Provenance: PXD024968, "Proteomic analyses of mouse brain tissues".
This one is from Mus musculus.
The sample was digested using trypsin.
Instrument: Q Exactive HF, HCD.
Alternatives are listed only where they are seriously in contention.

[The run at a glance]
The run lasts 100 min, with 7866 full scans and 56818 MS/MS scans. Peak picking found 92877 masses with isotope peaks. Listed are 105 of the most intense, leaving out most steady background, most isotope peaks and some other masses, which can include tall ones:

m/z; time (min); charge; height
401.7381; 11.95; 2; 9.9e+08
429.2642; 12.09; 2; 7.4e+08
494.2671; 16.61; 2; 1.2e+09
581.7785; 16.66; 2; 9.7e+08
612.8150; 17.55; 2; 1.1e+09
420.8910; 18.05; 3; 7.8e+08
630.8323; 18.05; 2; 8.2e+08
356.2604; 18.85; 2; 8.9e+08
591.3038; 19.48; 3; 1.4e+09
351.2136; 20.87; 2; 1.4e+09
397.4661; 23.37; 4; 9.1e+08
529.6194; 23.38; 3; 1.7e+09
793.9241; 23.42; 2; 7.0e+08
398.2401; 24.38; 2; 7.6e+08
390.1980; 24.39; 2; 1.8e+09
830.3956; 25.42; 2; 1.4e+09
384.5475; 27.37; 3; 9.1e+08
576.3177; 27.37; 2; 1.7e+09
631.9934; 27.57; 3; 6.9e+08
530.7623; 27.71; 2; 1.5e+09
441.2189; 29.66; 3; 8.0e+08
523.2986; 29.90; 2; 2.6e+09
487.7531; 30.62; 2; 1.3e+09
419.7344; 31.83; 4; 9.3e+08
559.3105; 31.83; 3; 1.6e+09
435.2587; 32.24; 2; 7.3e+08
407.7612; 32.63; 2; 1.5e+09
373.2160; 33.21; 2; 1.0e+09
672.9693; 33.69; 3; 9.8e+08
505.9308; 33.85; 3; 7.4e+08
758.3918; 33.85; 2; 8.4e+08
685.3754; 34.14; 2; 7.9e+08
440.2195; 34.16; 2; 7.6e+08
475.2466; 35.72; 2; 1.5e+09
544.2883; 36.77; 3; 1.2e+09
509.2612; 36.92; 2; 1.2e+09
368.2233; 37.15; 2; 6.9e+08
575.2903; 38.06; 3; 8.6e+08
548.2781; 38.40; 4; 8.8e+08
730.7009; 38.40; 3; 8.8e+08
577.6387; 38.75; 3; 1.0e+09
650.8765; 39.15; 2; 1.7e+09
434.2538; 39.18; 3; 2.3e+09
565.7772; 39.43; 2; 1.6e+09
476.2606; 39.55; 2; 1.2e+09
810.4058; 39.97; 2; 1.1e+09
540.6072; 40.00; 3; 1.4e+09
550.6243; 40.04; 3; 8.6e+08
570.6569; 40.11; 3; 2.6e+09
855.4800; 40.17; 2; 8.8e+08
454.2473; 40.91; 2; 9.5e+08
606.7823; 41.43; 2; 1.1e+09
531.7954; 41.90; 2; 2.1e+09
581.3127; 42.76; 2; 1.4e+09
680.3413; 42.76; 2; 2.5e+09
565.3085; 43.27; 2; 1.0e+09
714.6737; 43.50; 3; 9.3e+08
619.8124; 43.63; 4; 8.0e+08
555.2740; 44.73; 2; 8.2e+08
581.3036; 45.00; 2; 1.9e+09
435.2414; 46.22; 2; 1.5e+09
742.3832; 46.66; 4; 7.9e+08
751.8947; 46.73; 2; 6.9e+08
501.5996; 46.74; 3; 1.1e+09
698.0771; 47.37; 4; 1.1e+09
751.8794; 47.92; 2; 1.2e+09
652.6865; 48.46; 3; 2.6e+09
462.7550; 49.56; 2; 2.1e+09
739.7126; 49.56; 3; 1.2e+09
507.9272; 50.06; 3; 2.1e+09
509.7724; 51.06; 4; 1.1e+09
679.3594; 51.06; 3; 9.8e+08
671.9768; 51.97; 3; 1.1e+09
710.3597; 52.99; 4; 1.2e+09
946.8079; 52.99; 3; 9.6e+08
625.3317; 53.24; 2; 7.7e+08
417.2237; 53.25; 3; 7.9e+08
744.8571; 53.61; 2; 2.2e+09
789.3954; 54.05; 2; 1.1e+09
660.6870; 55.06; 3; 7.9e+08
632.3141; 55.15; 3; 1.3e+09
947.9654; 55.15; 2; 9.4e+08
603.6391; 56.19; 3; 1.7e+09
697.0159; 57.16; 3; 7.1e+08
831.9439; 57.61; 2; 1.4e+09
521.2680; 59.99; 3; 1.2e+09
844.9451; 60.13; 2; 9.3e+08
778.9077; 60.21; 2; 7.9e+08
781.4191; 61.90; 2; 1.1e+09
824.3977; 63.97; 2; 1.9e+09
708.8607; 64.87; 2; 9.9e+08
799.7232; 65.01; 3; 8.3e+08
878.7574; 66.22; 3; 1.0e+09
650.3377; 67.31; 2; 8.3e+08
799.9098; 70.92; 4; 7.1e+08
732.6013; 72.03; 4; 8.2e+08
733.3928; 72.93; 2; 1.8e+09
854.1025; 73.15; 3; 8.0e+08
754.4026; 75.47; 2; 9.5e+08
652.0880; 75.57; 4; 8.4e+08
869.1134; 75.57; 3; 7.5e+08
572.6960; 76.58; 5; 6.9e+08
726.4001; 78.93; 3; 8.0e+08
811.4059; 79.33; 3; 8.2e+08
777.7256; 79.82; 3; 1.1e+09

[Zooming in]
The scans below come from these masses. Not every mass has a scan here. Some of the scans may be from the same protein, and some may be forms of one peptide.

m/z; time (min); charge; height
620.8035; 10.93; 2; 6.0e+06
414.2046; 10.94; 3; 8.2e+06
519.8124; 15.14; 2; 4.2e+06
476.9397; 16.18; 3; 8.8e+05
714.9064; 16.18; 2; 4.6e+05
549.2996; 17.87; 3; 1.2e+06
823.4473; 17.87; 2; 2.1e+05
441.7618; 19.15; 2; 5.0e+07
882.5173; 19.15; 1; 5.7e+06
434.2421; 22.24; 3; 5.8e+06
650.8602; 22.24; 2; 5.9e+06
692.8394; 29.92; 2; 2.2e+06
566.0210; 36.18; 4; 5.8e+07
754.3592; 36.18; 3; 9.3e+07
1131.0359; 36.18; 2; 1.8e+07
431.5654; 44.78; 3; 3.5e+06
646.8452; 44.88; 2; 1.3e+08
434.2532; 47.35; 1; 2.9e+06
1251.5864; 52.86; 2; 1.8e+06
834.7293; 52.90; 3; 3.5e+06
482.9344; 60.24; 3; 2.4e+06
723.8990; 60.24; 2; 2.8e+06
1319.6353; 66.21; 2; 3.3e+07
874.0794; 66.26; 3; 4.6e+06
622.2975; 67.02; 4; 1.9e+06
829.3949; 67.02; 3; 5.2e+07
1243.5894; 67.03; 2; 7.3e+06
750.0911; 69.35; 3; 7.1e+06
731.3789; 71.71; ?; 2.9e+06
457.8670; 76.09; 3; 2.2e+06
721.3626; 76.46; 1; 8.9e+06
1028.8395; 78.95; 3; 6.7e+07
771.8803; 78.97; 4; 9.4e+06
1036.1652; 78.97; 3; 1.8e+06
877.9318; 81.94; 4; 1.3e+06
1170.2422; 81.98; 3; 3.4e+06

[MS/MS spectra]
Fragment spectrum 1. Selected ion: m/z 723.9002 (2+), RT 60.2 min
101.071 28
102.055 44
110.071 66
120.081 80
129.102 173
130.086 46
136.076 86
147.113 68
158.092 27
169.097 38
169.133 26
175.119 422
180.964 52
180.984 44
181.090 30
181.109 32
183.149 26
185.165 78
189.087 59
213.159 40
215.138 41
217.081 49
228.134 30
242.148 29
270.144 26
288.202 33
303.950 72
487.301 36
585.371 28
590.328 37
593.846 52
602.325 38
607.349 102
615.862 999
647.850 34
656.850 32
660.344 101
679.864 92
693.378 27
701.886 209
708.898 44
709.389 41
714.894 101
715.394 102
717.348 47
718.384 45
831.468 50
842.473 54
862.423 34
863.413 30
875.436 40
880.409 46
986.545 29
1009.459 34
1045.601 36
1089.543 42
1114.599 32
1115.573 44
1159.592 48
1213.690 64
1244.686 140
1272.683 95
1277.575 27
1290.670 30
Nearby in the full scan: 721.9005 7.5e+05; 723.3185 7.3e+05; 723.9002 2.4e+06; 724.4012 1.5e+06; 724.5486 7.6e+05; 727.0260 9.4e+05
Peak assignments: nothing assigned
ID: no confident match

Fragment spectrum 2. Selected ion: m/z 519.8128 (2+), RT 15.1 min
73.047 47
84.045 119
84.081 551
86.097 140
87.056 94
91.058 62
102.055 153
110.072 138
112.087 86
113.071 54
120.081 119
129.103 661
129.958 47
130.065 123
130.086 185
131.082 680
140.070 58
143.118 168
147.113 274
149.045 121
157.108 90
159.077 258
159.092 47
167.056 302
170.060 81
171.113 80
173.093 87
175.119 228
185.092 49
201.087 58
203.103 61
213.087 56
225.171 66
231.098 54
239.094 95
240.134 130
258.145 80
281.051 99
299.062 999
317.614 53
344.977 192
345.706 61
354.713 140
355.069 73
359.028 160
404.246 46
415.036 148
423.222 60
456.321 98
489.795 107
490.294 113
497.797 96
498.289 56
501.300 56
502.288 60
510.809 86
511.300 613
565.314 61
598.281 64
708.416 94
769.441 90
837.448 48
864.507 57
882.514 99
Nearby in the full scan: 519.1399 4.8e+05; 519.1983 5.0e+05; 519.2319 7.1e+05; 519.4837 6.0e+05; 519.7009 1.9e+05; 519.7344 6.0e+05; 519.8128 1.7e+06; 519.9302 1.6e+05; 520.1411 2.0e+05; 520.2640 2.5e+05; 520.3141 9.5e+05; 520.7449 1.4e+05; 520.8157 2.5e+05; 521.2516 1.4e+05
Peak assignments: 175.119 = y1 +R, 882.514 = y8, 708.416 = b6, 354.713 = b6(2+), 404.246 = b7(2+) +V, 864.507 = b8 +G, 157.108 = y1-H2O, 345.706 = b6-H2O(2+), 510.809 = prec-H2O(2+), 511.300 = prec-NH3(2+), 86.097 = imm L/I, 110.072 = imm H, 112.087 = imm R-NH3
ID: RITISHVGR, 99%
Protein: Myosin-binding protein C, fast-type (Mybpc2, Q5XKE0)

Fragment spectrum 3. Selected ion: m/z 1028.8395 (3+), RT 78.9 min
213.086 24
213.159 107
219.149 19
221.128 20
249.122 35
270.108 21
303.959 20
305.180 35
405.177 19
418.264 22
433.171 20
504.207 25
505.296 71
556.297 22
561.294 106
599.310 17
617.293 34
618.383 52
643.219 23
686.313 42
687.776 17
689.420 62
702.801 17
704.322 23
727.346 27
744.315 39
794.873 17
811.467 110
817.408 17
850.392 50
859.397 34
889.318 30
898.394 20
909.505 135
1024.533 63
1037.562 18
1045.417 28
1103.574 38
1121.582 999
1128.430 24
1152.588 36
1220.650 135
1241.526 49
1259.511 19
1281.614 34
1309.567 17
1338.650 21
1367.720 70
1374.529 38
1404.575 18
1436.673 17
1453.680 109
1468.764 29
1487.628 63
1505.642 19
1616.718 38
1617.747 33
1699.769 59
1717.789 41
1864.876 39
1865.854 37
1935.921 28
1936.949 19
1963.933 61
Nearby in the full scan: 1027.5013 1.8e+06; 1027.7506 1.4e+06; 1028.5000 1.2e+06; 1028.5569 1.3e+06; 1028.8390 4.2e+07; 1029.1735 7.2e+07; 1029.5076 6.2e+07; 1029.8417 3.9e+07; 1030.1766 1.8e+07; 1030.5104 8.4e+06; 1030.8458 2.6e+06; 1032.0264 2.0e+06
Peak assignments: 305.180 = y3 +SAK, 418.264 = y4 +L, 505.296 = y5 +S, 618.383 = y6 +L, 689.420 = y7 +A, 909.505 = y9 +GY, 1024.533 = y10 +D, 1121.582 = y11 +P, 561.294 = y11(2+), 1220.650 = y12 +V, 1367.720 = y13 +F, 1468.764 = y14 +T, 1436.673 = y26(2+), 213.159 = b2 +LV, 556.297 = b5 +IDD, 811.467 = b7 +VR, 1037.562 = b9 +PE, 1152.588 = b10 +D, 1281.614 = b11 +E, 1338.650 = b12 +G, 1453.680 = b13 +D, 727.346 = b13(2+), 1717.789 = b15 +YT, 859.397 = b15(2+), 1864.876 = b16 +F, 1963.933 = b17 +V, 1103.574 = y11-H2O, 1699.769 = b15-H2O, 850.392 = b15-H2O(2+), 1935.921 = a17, 213.086 = PD internal, 221.128 = TF-CO internal, 249.122 = TF internal, 270.108 = PDG internal, 433.171 = PDGY internal, 504.207 = PDGYA internal, 617.293 = PDGYAL internal, 643.219 = PEDEGD internal
ID: LVIDDVRPEDEGDYTFVPDGYALSLSAK, 99%
Protein: Myosin-binding protein C, fast-type (Mybpc2, Q5XKE0)

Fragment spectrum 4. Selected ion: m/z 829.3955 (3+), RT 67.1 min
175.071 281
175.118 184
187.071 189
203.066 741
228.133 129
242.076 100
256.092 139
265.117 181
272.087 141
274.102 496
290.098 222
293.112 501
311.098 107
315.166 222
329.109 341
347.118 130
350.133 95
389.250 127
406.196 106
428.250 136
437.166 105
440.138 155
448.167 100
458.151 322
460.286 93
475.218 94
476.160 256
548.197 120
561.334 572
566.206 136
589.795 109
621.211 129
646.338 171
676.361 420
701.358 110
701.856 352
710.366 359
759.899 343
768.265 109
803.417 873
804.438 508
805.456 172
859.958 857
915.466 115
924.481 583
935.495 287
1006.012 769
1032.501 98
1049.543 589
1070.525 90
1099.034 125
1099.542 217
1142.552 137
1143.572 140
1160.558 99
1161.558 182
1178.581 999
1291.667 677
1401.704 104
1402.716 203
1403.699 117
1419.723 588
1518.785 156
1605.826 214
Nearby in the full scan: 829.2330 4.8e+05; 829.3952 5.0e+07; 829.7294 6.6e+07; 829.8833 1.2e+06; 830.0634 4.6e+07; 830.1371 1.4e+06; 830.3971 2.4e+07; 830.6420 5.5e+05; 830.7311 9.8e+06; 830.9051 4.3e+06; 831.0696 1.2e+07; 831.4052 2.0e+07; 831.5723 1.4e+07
Peak assignments: 175.118 = y1 +R, 389.250 = y3 +TI, 460.286 = y4 +A, 561.334 = y5 +T, 676.361 = y6 +D, 935.495 = y8 +MK, 1049.543 = y9 +N, 1178.581 = y10 +E, 589.795 = y10(2+), 1291.667 = y11 +I, 646.338 = y11(2+), 1419.723 = y12 +Q, 710.366 = y12(2+), 1518.785 = y13 +V, 759.899 = y13(2+), 1605.826 = y14 +S, 803.417 = y14(2+), 859.958 = y15(2+) +L, 924.481 = y16(2+) +E, 1006.012 = y17(2+) +Y, 1070.525 = y18(2+) +E, 1099.034 = y19(2+) +G, 1142.552 = y20(2+) +S, 203.066 = b2 +SD, 290.098 = b3 +S, 347.118 = b4 +G, 476.160 = b5 +E, 768.265 = b7 +YE, 1032.501 = y9-NH3, 1160.558 = y10-H2O, 1161.558 = y10-NH3, 1401.704 = y12-H2O, 701.358 = y12-H2O(2+), 701.856 = y12-NH3(2+), 915.466 = y16-H2O(2+), 272.087 = b3-H2O, 329.109 = b4-H2O, 458.151 = b5-H2O, 621.211 = b6-H2O, 175.071 = a2, 448.167 = a5, 187.071 = GE internal, 228.133 = VQ internal, 256.092 = SGE-H2O internal, 265.117 = EY-CO internal, 274.102 = SGE internal, 293.112 = EY internal, 315.166 = SVQ internal, 350.133 = GEY internal, 406.196 = YEL internal, 428.250 = LSVQ internal, 437.166 = SGEY internal, 1099.542 = y19(2+) isotope
ID: SDSGEYELSVQIENMKDTATIR, 99%
Protein: Myosin-binding protein C, fast-type (Mybpc2, Q5XKE0)

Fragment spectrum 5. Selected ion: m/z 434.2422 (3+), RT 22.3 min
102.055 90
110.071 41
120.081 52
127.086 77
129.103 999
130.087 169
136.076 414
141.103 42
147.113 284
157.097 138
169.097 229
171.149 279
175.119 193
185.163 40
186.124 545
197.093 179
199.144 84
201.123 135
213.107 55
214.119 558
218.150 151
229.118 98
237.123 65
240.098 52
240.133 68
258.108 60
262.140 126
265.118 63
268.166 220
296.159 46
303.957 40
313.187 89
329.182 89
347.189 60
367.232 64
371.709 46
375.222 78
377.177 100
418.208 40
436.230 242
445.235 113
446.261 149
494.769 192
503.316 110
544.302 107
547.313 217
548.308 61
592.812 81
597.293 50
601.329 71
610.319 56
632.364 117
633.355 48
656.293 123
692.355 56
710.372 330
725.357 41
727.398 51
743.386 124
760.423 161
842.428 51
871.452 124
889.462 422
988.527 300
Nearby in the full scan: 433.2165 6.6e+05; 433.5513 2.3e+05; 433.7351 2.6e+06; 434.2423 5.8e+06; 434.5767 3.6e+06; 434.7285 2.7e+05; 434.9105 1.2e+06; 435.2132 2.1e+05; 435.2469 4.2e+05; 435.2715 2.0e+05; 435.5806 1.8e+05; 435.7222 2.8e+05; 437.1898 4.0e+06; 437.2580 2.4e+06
Peak assignments: 147.113 = y1 +K, 262.140 = y2 +D, 375.222 = y3 +I, 503.316 = y4 +K, 632.364 = y5 +E, 760.423 = y6 +Q, 889.462 = y7 +E, 445.235 = y7(2+), 988.527 = y8 +V, 494.769 = y8(2+), 544.302 = y9(2+) +V, 601.329 = y10(2+) +N, 214.119 = b2 +VN, 313.187 = b3 +V, 129.103 = y1-H2O, 130.087 = y1-NH3, 743.386 = y6-NH3, 371.709 = y6-H2O(2+), 871.452 = y7-H2O, 436.230 = y7-H2O(2+), 592.812 = y10-NH3(2+), 197.093 = b2-NH3, 296.159 = b3-NH3, 186.124 = a2, 171.149 = VV-CO internal, 199.144 = VV internal, 201.123 = VE-CO internal, 229.118 = VE internal, 240.098 = EQ-H2O internal, 258.108 = EQ internal, 102.055 = imm E
ID: VNVVEQEKIDK, 99%
Protein: Alpha-enolase (Eno1, P17182)

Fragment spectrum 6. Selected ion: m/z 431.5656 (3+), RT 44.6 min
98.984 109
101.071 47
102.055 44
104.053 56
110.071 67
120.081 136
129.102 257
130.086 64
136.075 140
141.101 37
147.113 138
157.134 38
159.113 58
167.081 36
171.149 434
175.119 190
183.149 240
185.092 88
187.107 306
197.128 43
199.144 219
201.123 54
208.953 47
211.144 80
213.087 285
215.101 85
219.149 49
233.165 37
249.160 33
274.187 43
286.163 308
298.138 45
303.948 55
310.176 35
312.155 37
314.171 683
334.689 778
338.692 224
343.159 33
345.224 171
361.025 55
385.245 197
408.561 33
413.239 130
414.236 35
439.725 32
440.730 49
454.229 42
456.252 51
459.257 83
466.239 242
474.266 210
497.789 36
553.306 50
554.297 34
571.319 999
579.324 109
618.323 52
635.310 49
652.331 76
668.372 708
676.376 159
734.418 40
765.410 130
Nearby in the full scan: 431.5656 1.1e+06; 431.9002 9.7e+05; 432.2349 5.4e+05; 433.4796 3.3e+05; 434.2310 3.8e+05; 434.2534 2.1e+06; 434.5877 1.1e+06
Peak assignments: 175.119 = y1 +R, 274.187 = y2 +V, 345.224 = y3 +A, 474.266 = y4 +E, 571.319 = y5 +P, 286.163 = y5(2+), 668.372 = y6 +P, 334.689 = y6(2+), 440.730 = y8(2+) +PD, 199.144 = b2 +VV, 314.171 = b3 +D, 413.239 = b4 +V, 456.252 = y4-H2O, 553.306 = y5-H2O, 554.297 = y5-NH3, 171.149 = a2, 385.245 = a4, 185.092 = PD-CO internal, 187.107 = VD-CO internal, 197.128 = VP internal, 213.087 = PD internal, 215.101 = VD internal, 298.138 = PEA internal, 312.155 = DVP internal, 102.055 = imm E
ID: VVDVPDPPEAVR, 99%
Protein: Myosin-binding protein C, fast-type (Mybpc2, Q5XKE0)

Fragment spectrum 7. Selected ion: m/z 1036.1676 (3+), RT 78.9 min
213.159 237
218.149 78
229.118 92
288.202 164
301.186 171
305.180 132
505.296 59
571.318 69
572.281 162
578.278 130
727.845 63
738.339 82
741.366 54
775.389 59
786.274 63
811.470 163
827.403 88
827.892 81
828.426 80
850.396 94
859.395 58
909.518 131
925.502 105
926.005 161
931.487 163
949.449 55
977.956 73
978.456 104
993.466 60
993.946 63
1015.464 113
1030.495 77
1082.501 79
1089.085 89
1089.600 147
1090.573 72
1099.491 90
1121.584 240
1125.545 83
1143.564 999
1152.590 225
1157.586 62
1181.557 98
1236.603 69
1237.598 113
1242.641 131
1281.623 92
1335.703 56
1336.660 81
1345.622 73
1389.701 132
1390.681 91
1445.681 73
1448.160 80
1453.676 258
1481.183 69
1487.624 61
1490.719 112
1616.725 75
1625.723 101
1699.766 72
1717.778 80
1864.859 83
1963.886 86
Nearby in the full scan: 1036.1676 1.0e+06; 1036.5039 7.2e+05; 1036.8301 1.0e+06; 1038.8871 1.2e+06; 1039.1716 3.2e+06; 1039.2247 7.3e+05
Peak assignments: 218.149 = y2 +AK, 305.180 = y3 +S, 505.296 = y5 +SL, 909.518 = y9, 1143.564 = y11 +PD(na), 572.281 = y11(2+), 1242.641 = y12 +V, 1389.701 = y13 +F, 827.403 = y15(2+) +YT, 977.956 = y18(2+) +EGD, 213.159 = b2 +LV, 811.470 = b7, 1152.590 = b10 +PED, 1281.623 = b11 +E, 1453.676 = b13 +GD, 1616.725 = b14 +Y, 1717.778 = b15 +T, 859.395 = b15(2+), 1864.859 = b16 +F, 1099.491 = b19(2+) +VPD(na), 301.186 = y6-NH3(2+), 1125.545 = y11-H2O, 1699.766 = b15-H2O, 850.396 = b15-H2O(2+), 1030.495 = prec-NH3(3+), 229.118 = ID internal, 978.456 = y18(2+) isotope
ID: LVIDDVRPEDEGDYTFVPDGYALSLSAK + a sodium ion in place of a proton (+21.982 Da) (site open), 40%; else none of these, 60%
Protein: Myosin-binding protein C, fast-type (Mybpc2, Q5XKE0), if the peptide is right

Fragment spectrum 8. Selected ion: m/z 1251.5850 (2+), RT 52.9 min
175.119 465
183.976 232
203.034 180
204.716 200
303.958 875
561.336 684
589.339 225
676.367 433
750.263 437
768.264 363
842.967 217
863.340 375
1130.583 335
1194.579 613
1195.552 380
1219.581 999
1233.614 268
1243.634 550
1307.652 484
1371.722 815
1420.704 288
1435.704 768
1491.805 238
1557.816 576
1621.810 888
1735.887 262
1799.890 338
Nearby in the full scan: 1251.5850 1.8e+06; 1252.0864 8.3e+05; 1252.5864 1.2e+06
Relative to scan 4, this peptide measures about 15.99 Da heavier. Recurring here: that scan's b7, y1, y5 and y6. Shifted by that mass: that scan's y10 to 1194.579, y11 to 1307.652, y12 to 1435.704, y14 to 1621.810.
Peak assignments: 175.119 = y1 +R, 561.336 = y5, 676.367 = y6 +D, 1194.579 = y10, 1307.652 = y11 +I, 1435.704 = y12 +Q, 1621.810 = y14 +SV, 768.264 = b7, 1130.583 = y10-CH4SO, 1371.722 = y12-CH4SO, 1557.816 = y14-CH4SO, 750.263 = b7-H2O, 863.340 = b8-H2O, 1219.581 = prec-CH4SO(2+)
ID: SDSGEYELSVQIENM(ox)KDTATIR, 90%
Protein: Myosin-binding protein C, fast-type (Mybpc2, Q5XKE0)

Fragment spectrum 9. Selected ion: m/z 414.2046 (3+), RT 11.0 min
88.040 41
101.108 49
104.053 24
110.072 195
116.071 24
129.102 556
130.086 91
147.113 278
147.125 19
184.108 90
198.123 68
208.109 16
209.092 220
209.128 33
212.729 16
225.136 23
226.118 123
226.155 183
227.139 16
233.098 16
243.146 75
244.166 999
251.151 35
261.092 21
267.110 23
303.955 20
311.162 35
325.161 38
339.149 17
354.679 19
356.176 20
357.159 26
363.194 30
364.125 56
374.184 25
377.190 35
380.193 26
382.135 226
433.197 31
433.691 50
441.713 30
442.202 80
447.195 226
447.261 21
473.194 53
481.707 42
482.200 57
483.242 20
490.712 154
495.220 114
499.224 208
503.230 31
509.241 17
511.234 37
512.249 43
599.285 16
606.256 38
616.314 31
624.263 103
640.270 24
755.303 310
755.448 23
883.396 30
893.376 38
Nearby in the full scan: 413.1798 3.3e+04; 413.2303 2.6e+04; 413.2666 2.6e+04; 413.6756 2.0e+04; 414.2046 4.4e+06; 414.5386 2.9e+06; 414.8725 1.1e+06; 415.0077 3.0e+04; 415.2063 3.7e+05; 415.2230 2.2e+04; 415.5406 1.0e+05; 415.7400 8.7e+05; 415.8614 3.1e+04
Peak assignments: 147.113 = y1 +K, 244.166 = y2 +P, 243.146 = b2 +NK, 374.184 = b3 +M, 503.230 = b4 +E, 616.314 = b5 +I, 377.190 = b6(2+) +H, 441.713 = b7(2+) +E, 499.224 = b8(2+) +D, 129.102 = y1-H2O, 130.086 = y1-NH3, 226.155 = y2-H2O, 227.139 = y2-NH3, 225.136 = b2-H2O, 226.118 = b2-NH3, 356.176 = b3-H2O, 357.159 = b3-NH3, 599.285 = b5-NH3, 433.197 = b7-NH3(2+), 490.712 = b8-NH3(2+), 233.098 = ME-CO internal, 251.151 = IH internal, 261.092 = ME internal, 267.110 = HE internal, 364.125 = HED-H2O internal, 380.193 = EIH internal, 382.135 = HED internal, 495.220 = IHED internal, 511.234 = MEIH internal, 88.040 = imm D, 101.108 = imm K, 104.053 = imm M, 110.072 = imm H
ID: NKMEIHEDPK, 99%
Protein: Myosin-binding protein C, fast-type (Mybpc2, Q5XKE0)

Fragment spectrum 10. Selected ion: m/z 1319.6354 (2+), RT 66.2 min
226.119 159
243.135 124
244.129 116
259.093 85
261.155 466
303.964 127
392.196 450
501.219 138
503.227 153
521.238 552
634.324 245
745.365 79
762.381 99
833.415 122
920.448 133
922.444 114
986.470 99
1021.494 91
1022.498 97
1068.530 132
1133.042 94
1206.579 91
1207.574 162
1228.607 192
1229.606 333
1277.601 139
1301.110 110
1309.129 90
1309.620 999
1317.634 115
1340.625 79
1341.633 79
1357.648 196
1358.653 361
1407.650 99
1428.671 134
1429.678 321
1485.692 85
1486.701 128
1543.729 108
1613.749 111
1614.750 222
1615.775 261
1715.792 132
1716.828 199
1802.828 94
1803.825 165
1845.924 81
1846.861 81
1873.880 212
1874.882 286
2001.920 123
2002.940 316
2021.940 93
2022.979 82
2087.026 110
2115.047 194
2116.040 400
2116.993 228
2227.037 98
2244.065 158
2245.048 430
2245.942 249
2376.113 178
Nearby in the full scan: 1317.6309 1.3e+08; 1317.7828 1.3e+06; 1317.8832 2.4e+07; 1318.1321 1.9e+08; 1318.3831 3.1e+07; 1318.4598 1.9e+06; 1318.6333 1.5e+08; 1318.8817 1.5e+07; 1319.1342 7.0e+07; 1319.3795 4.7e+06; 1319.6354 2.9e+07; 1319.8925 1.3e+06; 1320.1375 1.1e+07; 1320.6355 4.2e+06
Peak assignments: 261.155 = y2 +NK, 922.444 = y8, 2022.979 = y19, 1068.530 = y20(2+) +I, 1133.042 = y21(2+) +E, 243.135 = b2 +EL, 501.219 = b4 +EE, 986.470 = b8, 1228.607 = b10 +LE, 1357.648 = b11 +E, 1428.671 = b12 +A, 1485.692 = b13 +G, 1613.749 = b15 +GA, 2376.113 = b22, 244.129 = y2-NH3, 1340.625 = b11-NH3, 1309.620 = prec-H2O(2+), 1229.606 = b10 isotope, 1341.633 = b11-NH3 isotope, 1358.653 = b11 isotope, 1429.678 = b12 isotope, 1486.701 = b13 isotope, 1614.750 = b15 isotope
ID: ELEEISERLEEAGGATSAQVEM(ox)NK selected as M+2, 90%
Protein: Myosin-8 (Myh8, P13542)

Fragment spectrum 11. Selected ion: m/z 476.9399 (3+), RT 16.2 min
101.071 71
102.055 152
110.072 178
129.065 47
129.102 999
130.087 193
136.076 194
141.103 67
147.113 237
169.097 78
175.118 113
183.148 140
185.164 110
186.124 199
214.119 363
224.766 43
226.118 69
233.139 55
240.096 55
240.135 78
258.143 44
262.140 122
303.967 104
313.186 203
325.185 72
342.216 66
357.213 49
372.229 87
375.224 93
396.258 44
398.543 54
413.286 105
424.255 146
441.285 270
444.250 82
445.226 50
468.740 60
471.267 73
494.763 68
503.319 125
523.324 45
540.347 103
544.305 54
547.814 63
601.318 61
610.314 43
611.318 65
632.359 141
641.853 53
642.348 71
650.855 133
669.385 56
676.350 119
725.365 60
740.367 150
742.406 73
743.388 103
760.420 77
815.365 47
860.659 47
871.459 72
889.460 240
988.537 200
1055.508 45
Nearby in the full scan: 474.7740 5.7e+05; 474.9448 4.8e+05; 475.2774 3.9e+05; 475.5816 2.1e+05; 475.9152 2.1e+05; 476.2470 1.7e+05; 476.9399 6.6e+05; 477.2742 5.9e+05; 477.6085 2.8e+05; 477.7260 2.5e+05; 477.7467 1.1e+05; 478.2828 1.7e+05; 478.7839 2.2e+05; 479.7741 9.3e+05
Against scan 5, the neutral mass is about 128.09 Da heavier. The peaks in common include that scan's y5, y6, y7, y7(2+), y8, y8(2+), y9(2+) and y10(2+). Shifted by that mass: scan 5's b2 to 342.216 (b3 here), b3 to 441.285 (b4 here).
Peak assignments: 147.113 = y1 +K, 262.140 = y2 +D, 375.224 = y3 +I, 503.319 = y4 +K, 632.359 = y5 +E, 760.420 = y6 +Q, 889.460 = y7 +E, 445.226 = y7(2+), 988.537 = y8 +V, 494.763 = y8(2+), 544.305 = y9(2+) +V, 601.318 = y10(2+) +N, 650.855 = y11(2+) +V, 342.216 = b3 +KVN, 441.285 = b4 +V, 540.347 = b5 +V, 669.385 = b6 +E, 641.853 = b11(2+), 129.102 = y1-H2O, 130.087 = y1-NH3, 357.213 = y3-H2O, 742.406 = y6-H2O, 743.388 = y6-NH3, 871.459 = y7-H2O, 642.348 = y11-NH3(2+), 325.185 = b3-NH3, 424.255 = b4-NH3, 523.324 = b5-NH3, 413.286 = a4, 471.267 = prec-NH3(3+), 186.124 = VN-CO internal, 214.119 = VN internal, 240.135 = EK-H2O internal, 258.143 = EK internal, 313.186 = VNV internal, 101.071 = imm Q, 102.055 = imm E
ID: KVNVVEQEKIDK, 99%
Protein: Alpha-enolase (Eno1, P17182)

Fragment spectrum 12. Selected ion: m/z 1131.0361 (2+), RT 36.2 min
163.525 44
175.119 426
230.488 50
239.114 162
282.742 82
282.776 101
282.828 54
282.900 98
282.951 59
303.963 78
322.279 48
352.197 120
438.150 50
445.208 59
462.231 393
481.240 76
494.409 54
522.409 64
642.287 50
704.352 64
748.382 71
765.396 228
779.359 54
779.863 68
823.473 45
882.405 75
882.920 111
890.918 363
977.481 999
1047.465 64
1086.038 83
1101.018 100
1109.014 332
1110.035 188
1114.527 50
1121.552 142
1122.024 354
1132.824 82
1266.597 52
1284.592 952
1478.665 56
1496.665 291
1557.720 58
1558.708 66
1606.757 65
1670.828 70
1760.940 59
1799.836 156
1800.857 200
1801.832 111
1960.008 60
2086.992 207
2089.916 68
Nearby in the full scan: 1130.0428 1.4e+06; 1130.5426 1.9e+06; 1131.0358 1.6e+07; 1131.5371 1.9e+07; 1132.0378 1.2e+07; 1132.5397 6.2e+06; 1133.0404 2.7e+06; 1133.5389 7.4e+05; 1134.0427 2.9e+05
Peak assignments: 175.119 = y1 +R, 462.231 = y4 +SAE, 704.352 = y6 +IE, 1284.592 = y11, 1496.665 = y13 +PD, 890.918 = y15(2+) +QR, 239.114 = b2 +TH, 352.197 = b3 +I, 481.240 = b4 +E, 765.396 = b6 +QR, 977.481 = b8 +PD, 1557.720 = b13, 779.359 = b13(2+), 1799.836 = b15 +IE, 445.208 = y4-NH3, 1478.665 = y13-H2O, 882.405 = y15-NH3(2+), 748.382 = b6-NH3, 1122.024 = prec-H2O(2+), 779.863 = b13(2+) isotope
ID: THIEQRPDC(cam)SSFVIESAER, 99%
Protein: Myosin-binding protein C, fast-type (Mybpc2, Q5XKE0)

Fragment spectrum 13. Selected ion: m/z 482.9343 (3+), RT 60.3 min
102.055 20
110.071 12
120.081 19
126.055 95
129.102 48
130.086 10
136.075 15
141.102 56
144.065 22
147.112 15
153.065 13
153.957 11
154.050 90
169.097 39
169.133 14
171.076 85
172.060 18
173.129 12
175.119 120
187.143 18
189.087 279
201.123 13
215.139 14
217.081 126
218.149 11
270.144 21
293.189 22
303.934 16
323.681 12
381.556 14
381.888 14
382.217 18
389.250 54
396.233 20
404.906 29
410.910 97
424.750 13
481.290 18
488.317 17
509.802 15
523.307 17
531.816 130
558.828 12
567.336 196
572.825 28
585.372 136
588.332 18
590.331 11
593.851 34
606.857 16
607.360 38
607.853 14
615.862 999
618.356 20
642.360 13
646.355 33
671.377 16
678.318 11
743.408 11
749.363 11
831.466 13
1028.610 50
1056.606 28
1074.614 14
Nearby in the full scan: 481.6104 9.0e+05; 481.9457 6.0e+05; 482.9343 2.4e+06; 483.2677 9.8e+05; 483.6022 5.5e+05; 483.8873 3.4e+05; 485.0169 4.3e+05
Peak assignments: nothing assigned
ID: no confident match

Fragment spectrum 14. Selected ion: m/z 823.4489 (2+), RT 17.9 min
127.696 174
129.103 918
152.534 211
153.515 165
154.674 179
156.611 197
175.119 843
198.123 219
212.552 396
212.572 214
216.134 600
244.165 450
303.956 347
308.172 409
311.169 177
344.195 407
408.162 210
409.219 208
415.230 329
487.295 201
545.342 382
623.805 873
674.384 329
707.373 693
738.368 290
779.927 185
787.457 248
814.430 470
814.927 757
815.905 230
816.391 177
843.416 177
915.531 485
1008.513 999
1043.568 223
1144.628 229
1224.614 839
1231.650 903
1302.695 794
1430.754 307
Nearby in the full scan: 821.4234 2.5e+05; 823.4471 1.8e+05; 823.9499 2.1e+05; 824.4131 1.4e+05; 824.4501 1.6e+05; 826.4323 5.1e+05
Peak assignments: 175.119 = y1 +R, 545.342 = y4 +ELK, 674.384 = y5 +E, 787.457 = y6 +I, 915.531 = y7 +Q, 1043.568 = y8 +Q, 1144.628 = y9 +T, 1231.650 = y10 +S, 1302.695 = y11 +A, 1430.754 = y12 +Q, 779.927 = y13(2+) +K, 216.134 = b2 +SK, 344.195 = b3 +Q, 415.230 = b4 +A, 707.373 = y12-NH3(2+), 198.123 = b2-H2O, 814.430 = prec-H2O(2+), 814.927 = prec-NH3(2+)
ID: SKQASTQQIEELKR, 99%
Protein: Myosin-8 (Myh8, P13542)

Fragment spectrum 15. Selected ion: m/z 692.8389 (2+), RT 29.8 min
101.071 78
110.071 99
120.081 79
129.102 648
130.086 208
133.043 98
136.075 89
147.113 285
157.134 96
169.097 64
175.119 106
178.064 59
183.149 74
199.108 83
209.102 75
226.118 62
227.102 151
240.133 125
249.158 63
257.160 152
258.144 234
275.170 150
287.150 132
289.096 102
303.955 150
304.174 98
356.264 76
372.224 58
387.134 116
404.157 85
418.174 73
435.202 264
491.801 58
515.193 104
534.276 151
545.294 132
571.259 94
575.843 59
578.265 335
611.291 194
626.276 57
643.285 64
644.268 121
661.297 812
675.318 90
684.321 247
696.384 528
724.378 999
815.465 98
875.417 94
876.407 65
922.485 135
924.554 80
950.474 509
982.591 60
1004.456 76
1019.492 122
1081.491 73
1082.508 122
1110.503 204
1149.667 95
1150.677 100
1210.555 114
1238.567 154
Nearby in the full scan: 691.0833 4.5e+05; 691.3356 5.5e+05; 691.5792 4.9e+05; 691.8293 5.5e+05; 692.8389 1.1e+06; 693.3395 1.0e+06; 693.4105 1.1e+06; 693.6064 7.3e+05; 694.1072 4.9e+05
Peak assignments: 147.113 = y1 +K, 275.170 = y2 +Q, 435.202 = y3 +C(cam), 661.297 = y5 +PE, 1081.491 = y9, 304.174 = b2 +FR, 611.291 = b5 +GYS, 724.378 = b6 +I, 950.474 = b8 +PE, 1110.503 = b9 +C(cam), 1238.567 = b10 +Q, 129.102 = y1-H2O, 130.086 = y1-NH3, 257.160 = y2-H2O, 258.144 = y2-NH3, 418.174 = y3-NH3, 643.285 = y5-H2O, 644.268 = y5-NH3, 287.150 = b2-NH3, 696.384 = a6, 1082.508 = a9, 684.321 = prec-NH3(2+), 199.108 = PE-CO internal, 227.102 = PE internal, 289.096 = C(cam)Q internal, 387.134 = PEC(cam) internal, 515.193 = PEC(cam)Q internal, 101.071 = imm Q, 120.081 = imm F, 133.043 = imm C(cam), 136.075 = imm Y
ID: FRGYSIPEC(cam)QK, 99%
Protein: Citrate synthase, mitochondrial (Cs, Q9CZU6)

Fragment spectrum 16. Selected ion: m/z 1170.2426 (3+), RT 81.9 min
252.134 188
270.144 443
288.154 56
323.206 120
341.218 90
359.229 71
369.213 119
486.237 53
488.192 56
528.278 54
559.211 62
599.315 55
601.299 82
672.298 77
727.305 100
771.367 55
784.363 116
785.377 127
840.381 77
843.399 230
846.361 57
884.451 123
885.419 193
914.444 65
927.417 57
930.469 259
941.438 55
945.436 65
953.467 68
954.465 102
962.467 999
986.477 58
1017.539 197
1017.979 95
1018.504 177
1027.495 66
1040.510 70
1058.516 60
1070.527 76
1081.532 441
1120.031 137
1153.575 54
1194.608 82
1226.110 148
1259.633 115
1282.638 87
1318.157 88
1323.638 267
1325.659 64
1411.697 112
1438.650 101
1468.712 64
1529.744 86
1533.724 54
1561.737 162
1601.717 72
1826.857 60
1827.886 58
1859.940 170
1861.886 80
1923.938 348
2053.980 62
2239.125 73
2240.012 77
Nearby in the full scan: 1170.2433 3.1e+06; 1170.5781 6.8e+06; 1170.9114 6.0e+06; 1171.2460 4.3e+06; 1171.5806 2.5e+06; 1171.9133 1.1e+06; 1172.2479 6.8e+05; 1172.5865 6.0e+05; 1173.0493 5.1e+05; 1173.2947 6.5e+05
Peak assignments: 784.363 = y6, 885.419 = y7 +T, 1081.532 = y9 +PV, 1323.638 = y12 +GGQ, 1438.650 = y13 +D, 1601.717 = y14 +Y, 1826.857 = y16 +PK, 1923.938 = y17 +P, 962.467 = y17(2+), 1120.031 = y19(2+) +WE, 1226.110 = y21(2+) +LV, 1282.638 = y22(2+) +I, 1318.157 = y23(2+) +A, 1468.712 = y25(2+) +DW, 1561.737 = y27(2+) +GE, 288.154 = b3 +VTS, 945.436 = b9, 1058.516 = b10 +I, 1529.744 = b28(2+), 1017.539 = y9-CH4SO, 1259.633 = y12-CH4SO, 930.469 = y17-CH4SO(2+), 953.467 = y17-H2O(2+), 1017.979 = y18-H2O(2+), 270.144 = b3-H2O, 369.213 = b4-H2O, 927.417 = b9-H2O, 1040.510 = b10-H2O, 1153.575 = b11-H2O, 323.206 = PPK internal, 486.237 = DWAI internal, 528.278 = LVWE internal, 601.299 = PPKYD internal
ID: VTSVGEDWAILVWEPPKYDGGQPVTGYLM(ox)ER, 99%
Protein: Myosin-binding protein C, fast-type (Mybpc2, Q5XKE0)

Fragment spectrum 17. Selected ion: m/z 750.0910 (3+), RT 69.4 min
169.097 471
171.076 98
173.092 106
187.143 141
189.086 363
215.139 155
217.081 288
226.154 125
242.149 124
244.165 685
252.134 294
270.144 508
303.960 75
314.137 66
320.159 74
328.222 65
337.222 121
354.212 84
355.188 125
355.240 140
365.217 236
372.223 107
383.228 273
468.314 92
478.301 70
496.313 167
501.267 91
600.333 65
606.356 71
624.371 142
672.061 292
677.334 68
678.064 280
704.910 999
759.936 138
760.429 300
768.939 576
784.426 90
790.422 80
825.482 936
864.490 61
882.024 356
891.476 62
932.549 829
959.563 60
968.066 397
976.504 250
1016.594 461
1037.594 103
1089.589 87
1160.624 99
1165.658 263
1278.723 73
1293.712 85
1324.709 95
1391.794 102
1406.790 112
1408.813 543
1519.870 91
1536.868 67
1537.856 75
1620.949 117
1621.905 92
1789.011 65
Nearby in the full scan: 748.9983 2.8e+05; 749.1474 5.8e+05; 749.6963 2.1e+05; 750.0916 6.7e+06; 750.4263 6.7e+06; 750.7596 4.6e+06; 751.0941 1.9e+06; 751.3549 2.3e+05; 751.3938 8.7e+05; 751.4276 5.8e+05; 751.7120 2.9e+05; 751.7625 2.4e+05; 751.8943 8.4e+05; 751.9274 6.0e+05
Peak assignments: 244.165 = y2 +PK, 372.223 = y3 +Q, 501.267 = y4 +E, 600.333 = y5 +V, 1408.813 = y12, 704.910 = y12(2+), 1536.868 = y13 +Q, 768.939 = y13(2+), 825.482 = y14(2+) +L, 882.024 = y15(2+) +L, 932.549 = y16(2+) +T, 968.066 = y17(2+) +A, 1016.594 = y18(2+) +P, 678.064 = y18(3+), 217.081 = b2 +SE, 314.137 = b3 +P, 1406.790 = b13, 226.154 = y2-H2O, 354.212 = y3-H2O, 1391.794 = y12-NH3, 759.936 = y13-H2O(2+), 760.429 = y13-NH3(2+), 189.086 = a2, 169.097 = PA internal, 173.092 = AT internal, 187.143 = TL-CO internal, 215.139 = TL internal, 242.149 = LQ internal, 252.134 = PAT-H2O internal, 270.144 = PAT internal, 328.222 = TLL internal, 383.228 = PATL internal, 496.313 = PATLL internal, 624.371 = PATLLQ internal
ID: SEPATLLQPVTIREIVEQPK, 99%
Protein: Myosin-binding protein C, fast-type (Mybpc2, Q5XKE0)

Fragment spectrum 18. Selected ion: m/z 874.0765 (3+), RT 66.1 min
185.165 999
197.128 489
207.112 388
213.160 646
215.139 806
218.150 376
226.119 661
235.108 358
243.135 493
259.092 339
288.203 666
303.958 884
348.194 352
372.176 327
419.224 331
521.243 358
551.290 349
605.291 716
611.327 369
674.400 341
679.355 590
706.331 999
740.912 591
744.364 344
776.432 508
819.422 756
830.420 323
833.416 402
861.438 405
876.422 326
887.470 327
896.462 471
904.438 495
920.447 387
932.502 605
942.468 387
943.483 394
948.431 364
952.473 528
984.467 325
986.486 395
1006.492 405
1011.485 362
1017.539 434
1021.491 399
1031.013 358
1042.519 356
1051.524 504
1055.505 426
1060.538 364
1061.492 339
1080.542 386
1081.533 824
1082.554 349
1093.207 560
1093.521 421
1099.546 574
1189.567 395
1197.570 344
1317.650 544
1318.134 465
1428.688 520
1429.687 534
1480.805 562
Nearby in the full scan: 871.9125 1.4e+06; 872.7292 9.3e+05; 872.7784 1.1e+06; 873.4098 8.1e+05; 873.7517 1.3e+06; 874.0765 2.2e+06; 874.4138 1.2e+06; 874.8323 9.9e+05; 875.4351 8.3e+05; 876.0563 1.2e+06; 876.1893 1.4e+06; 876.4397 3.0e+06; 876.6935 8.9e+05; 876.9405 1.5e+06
Peak assignments: 521.243 = y4, 1060.538 = y20(2+), 1189.567 = y22(2+) +EE, 243.135 = b2 +EL, 372.176 = b3 +E, 986.486 = b8, 1099.546 = b9 +L, 1428.688 = b12 +EEA, 1061.492 = y10-NH3, 1051.524 = y20-H2O(2+), 1081.533 = b9-H2O, 1082.554 = b9-NH3, 706.331 = b12-NH3(2+), 215.139 = a2, 1429.687 = b12 isotope
ID: ELEEISERLEEAGGATSAQVEMNK, 80%; else none of these, 20%
Protein: Myosin-8 (Myh8, P13542), if the peptide is right

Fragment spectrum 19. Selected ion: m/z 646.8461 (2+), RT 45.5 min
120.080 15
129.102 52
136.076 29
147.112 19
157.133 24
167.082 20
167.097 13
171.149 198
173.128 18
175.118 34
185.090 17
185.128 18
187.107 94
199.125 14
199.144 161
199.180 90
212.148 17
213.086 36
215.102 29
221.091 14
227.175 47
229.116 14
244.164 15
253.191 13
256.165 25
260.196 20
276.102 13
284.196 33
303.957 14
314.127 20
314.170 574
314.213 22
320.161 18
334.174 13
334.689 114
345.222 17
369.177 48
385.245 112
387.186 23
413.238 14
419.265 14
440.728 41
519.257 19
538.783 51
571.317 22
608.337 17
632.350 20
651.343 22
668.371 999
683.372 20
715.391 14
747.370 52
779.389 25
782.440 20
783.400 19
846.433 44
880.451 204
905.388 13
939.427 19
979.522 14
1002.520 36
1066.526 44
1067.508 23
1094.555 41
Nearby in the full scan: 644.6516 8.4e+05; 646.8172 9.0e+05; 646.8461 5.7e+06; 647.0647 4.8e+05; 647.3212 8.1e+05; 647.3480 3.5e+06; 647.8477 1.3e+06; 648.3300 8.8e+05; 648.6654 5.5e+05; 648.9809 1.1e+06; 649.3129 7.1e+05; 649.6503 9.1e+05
The same neutral mass as scan 6, in a different charge state. Recurring here: that scan's b3, b4, y1, y3, y5, y6, y6(2+) and y8(2+).
Peak assignments: 175.118 = y1 +R, 345.222 = y3 +AV, 571.317 = y5 +PE, 668.371 = y6 +P, 334.689 = y6(2+), 783.400 = y7 +D, 880.451 = y8 +P, 440.728 = y8(2+), 979.522 = y9 +V, 1094.555 = y10 +D, 199.144 = b2 +VV, 314.170 = b3 +D, 413.238 = b4 +V, 651.343 = y6-NH3, 171.149 = a2, 385.245 = a4, 185.090 = PD-CO internal, 187.107 = VD-CO internal, 213.086 = PD internal, 215.102 = VD internal
ID: VVDVPDPPEAVR, 99%
Protein: Myosin-binding protein C, fast-type (Mybpc2, Q5XKE0)

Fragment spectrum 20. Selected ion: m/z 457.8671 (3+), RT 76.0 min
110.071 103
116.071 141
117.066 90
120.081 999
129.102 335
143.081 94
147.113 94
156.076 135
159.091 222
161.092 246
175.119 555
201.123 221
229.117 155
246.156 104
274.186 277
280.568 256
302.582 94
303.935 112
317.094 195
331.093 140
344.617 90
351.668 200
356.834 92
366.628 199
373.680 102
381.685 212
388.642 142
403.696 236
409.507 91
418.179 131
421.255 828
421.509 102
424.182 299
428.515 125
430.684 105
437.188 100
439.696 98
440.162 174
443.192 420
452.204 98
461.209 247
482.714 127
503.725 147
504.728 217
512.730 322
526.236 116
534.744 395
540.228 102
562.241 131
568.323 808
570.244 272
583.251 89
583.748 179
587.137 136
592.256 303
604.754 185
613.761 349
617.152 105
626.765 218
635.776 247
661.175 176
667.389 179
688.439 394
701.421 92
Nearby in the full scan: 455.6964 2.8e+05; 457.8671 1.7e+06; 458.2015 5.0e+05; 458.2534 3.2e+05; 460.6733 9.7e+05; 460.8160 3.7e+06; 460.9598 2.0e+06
Peak assignments: 175.119 = y1 +R, 274.186 = y2 +V, 421.255 = y3 +F, 568.323 = y4 +F, 667.389 = y5 +V, 461.209 = y7(2+) +D(ca)T, 534.744 = y8(2+) +F, 356.834 = y8(3+), 592.256 = y9(2+) +D, 635.776 = y10(2+) +S, 424.182 = y10(3+), 452.204 = y7-H2O(2+), 583.251 = y9-H2O(2+), 583.748 = y9-NH3(2+), 626.765 = y10-H2O(2+), 161.092 = a2, 201.123 = TV internal, 120.081 = imm F
ID: TSDFDTVFFVR, carrying a calcium ion in place of two protons (+37.947 Da) at an undetermined site, 90%
Protein: Myosin-binding protein C, fast-type (Mybpc2, Q5XKE0)

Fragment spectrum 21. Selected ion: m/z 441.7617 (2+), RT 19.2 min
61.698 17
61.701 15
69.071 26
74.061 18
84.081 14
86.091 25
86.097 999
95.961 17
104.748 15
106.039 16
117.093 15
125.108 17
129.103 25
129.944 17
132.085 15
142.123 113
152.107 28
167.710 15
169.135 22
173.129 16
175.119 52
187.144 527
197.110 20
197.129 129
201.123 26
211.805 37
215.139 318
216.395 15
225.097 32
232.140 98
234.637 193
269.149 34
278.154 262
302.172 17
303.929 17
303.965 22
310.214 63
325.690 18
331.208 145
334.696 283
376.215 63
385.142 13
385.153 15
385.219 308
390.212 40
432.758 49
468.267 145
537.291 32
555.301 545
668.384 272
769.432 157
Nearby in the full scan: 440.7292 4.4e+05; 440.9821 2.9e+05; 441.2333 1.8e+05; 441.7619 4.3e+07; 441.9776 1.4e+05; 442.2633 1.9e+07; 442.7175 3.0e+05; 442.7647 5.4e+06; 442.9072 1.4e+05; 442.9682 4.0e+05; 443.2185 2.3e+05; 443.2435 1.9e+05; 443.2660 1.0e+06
Peak assignments: 175.119 = y1 +R, 232.140 = y2 +G, 331.208 = y3 +V, 468.267 = y4 +H, 234.637 = y4(2+), 555.301 = y5 +S, 278.154 = y5(2+), 668.384 = y6 +I, 334.696 = y6(2+), 769.432 = y7 +T, 385.219 = y7(2+), 215.139 = b2 +IT, 537.291 = y5-H2O, 269.149 = y5-H2O(2+), 325.690 = y6-H2O(2+), 376.215 = y7-H2O(2+), 197.129 = b2-H2O, 310.214 = b3-H2O, 187.144 = a2, 432.758 = prec-H2O(2+), 173.129 = IS-CO internal, 201.123 = IS internal, 225.097 = SH internal, 302.172 = TIS internal, 74.061 = imm T, 86.097 = imm L/I
ID: ITISHVGR, 99%
Protein: Myosin-binding protein C, fast-type (Mybpc2, Q5XKE0)

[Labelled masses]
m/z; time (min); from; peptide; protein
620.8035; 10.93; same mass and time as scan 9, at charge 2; NKMEIHEDPK; Mybpc2
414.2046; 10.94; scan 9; NKMEIHEDPK; Mybpc2
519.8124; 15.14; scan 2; RITISHVGR; Mybpc2
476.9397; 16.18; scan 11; KVNVVEQEKIDK; Eno1
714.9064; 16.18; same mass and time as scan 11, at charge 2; KVNVVEQEKIDK; Eno1
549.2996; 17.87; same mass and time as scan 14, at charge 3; SKQASTQQIEELKR; Myh8
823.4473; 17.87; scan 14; SKQASTQQIEELKR; Myh8
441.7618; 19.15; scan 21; ITISHVGR; Mybpc2
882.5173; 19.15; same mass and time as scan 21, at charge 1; ITISHVGR; Mybpc2
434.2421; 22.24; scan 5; VNVVEQEKIDK; Eno1
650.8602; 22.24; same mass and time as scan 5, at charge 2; VNVVEQEKIDK; Eno1
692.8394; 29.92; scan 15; FRGYSIPEC(cam)QK; Cs
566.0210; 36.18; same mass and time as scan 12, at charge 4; THIEQRPDC(cam)SSFVIESAER; Mybpc2
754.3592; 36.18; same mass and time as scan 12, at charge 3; THIEQRPDC(cam)SSFVIESAER; Mybpc2
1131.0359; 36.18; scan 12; THIEQRPDC(cam)SSFVIESAER; Mybpc2
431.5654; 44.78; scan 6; VVDVPDPPEAVR; Mybpc2
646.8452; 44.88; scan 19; VVDVPDPPEAVR; Mybpc2
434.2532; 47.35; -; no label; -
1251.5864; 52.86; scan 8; SDSGEYELSVQIENM(ox)KDTATIR; Mybpc2
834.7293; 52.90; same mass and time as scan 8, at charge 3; SDSGEYELSVQIENM(ox)KDTATIR; Mybpc2
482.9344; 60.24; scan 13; no label; -
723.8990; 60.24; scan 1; no label; -
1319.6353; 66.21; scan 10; ELEEISERLEEAGGATSAQVEM(ox)NK selected as M+2; Myh8
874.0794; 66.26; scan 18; ELEEISERLEEAGGATSAQVEMNK (uncertain); Myh8, if the peptide is right
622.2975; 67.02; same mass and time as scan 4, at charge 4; SDSGEYELSVQIENMKDTATIR; Mybpc2
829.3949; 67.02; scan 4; SDSGEYELSVQIENMKDTATIR; Mybpc2
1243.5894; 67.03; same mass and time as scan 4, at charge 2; SDSGEYELSVQIENMKDTATIR; Mybpc2
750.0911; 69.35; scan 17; SEPATLLQPVTIREIVEQPK; Mybpc2
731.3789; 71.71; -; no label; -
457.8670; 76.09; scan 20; TSDFDTVFFVR with a calcium ion in place of two protons (+37.947 Da) (unlocalised); Mybpc2
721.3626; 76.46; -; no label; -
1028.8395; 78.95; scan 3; LVIDDVRPEDEGDYTFVPDGYALSLSAK; Mybpc2
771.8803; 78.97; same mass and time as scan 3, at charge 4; LVIDDVRPEDEGDYTFVPDGYALSLSAK; Mybpc2
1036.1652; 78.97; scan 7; LVIDDVRPEDEGDYTFVPDGYALSLSAK plus a sodium ion in place of a proton (+21.982 Da), site not determined (only a guess); Mybpc2, if the peptide is right
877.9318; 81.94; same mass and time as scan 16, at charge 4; VTSVGEDWAILVWEPPKYDGGQPVTGYLM(ox)ER; Mybpc2
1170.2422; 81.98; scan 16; VTSVGEDWAILVWEPPKYDGGQPVTGYLM(ox)ER; Mybpc2

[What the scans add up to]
- Scans 2, 3, 4, 6, 8, 9, 12, 16, 17, 19, 20 and 21: 10 peptides of Myosin-binding protein C, fast-type (Mybpc2, Q5XKE0). These scans cover residues 478-486, 490-517, 587-605, 630-672, 815-834, 885-895, 900-921 and 1079-1088 of its 1136 residues. Scan 7 may belong here too.
- Scans 5 and 11: 2 peptides of Alpha-enolase (Eno1, P17182). These scans cover residues 81-92 of its 434 residues.
- Scans 10 and 14: 2 peptides of Myosin-8 (Myh8, P13542). These scans cover residues 1145-1168 and 1307-1320 of its 1937 residues. Scan 18 may belong here too.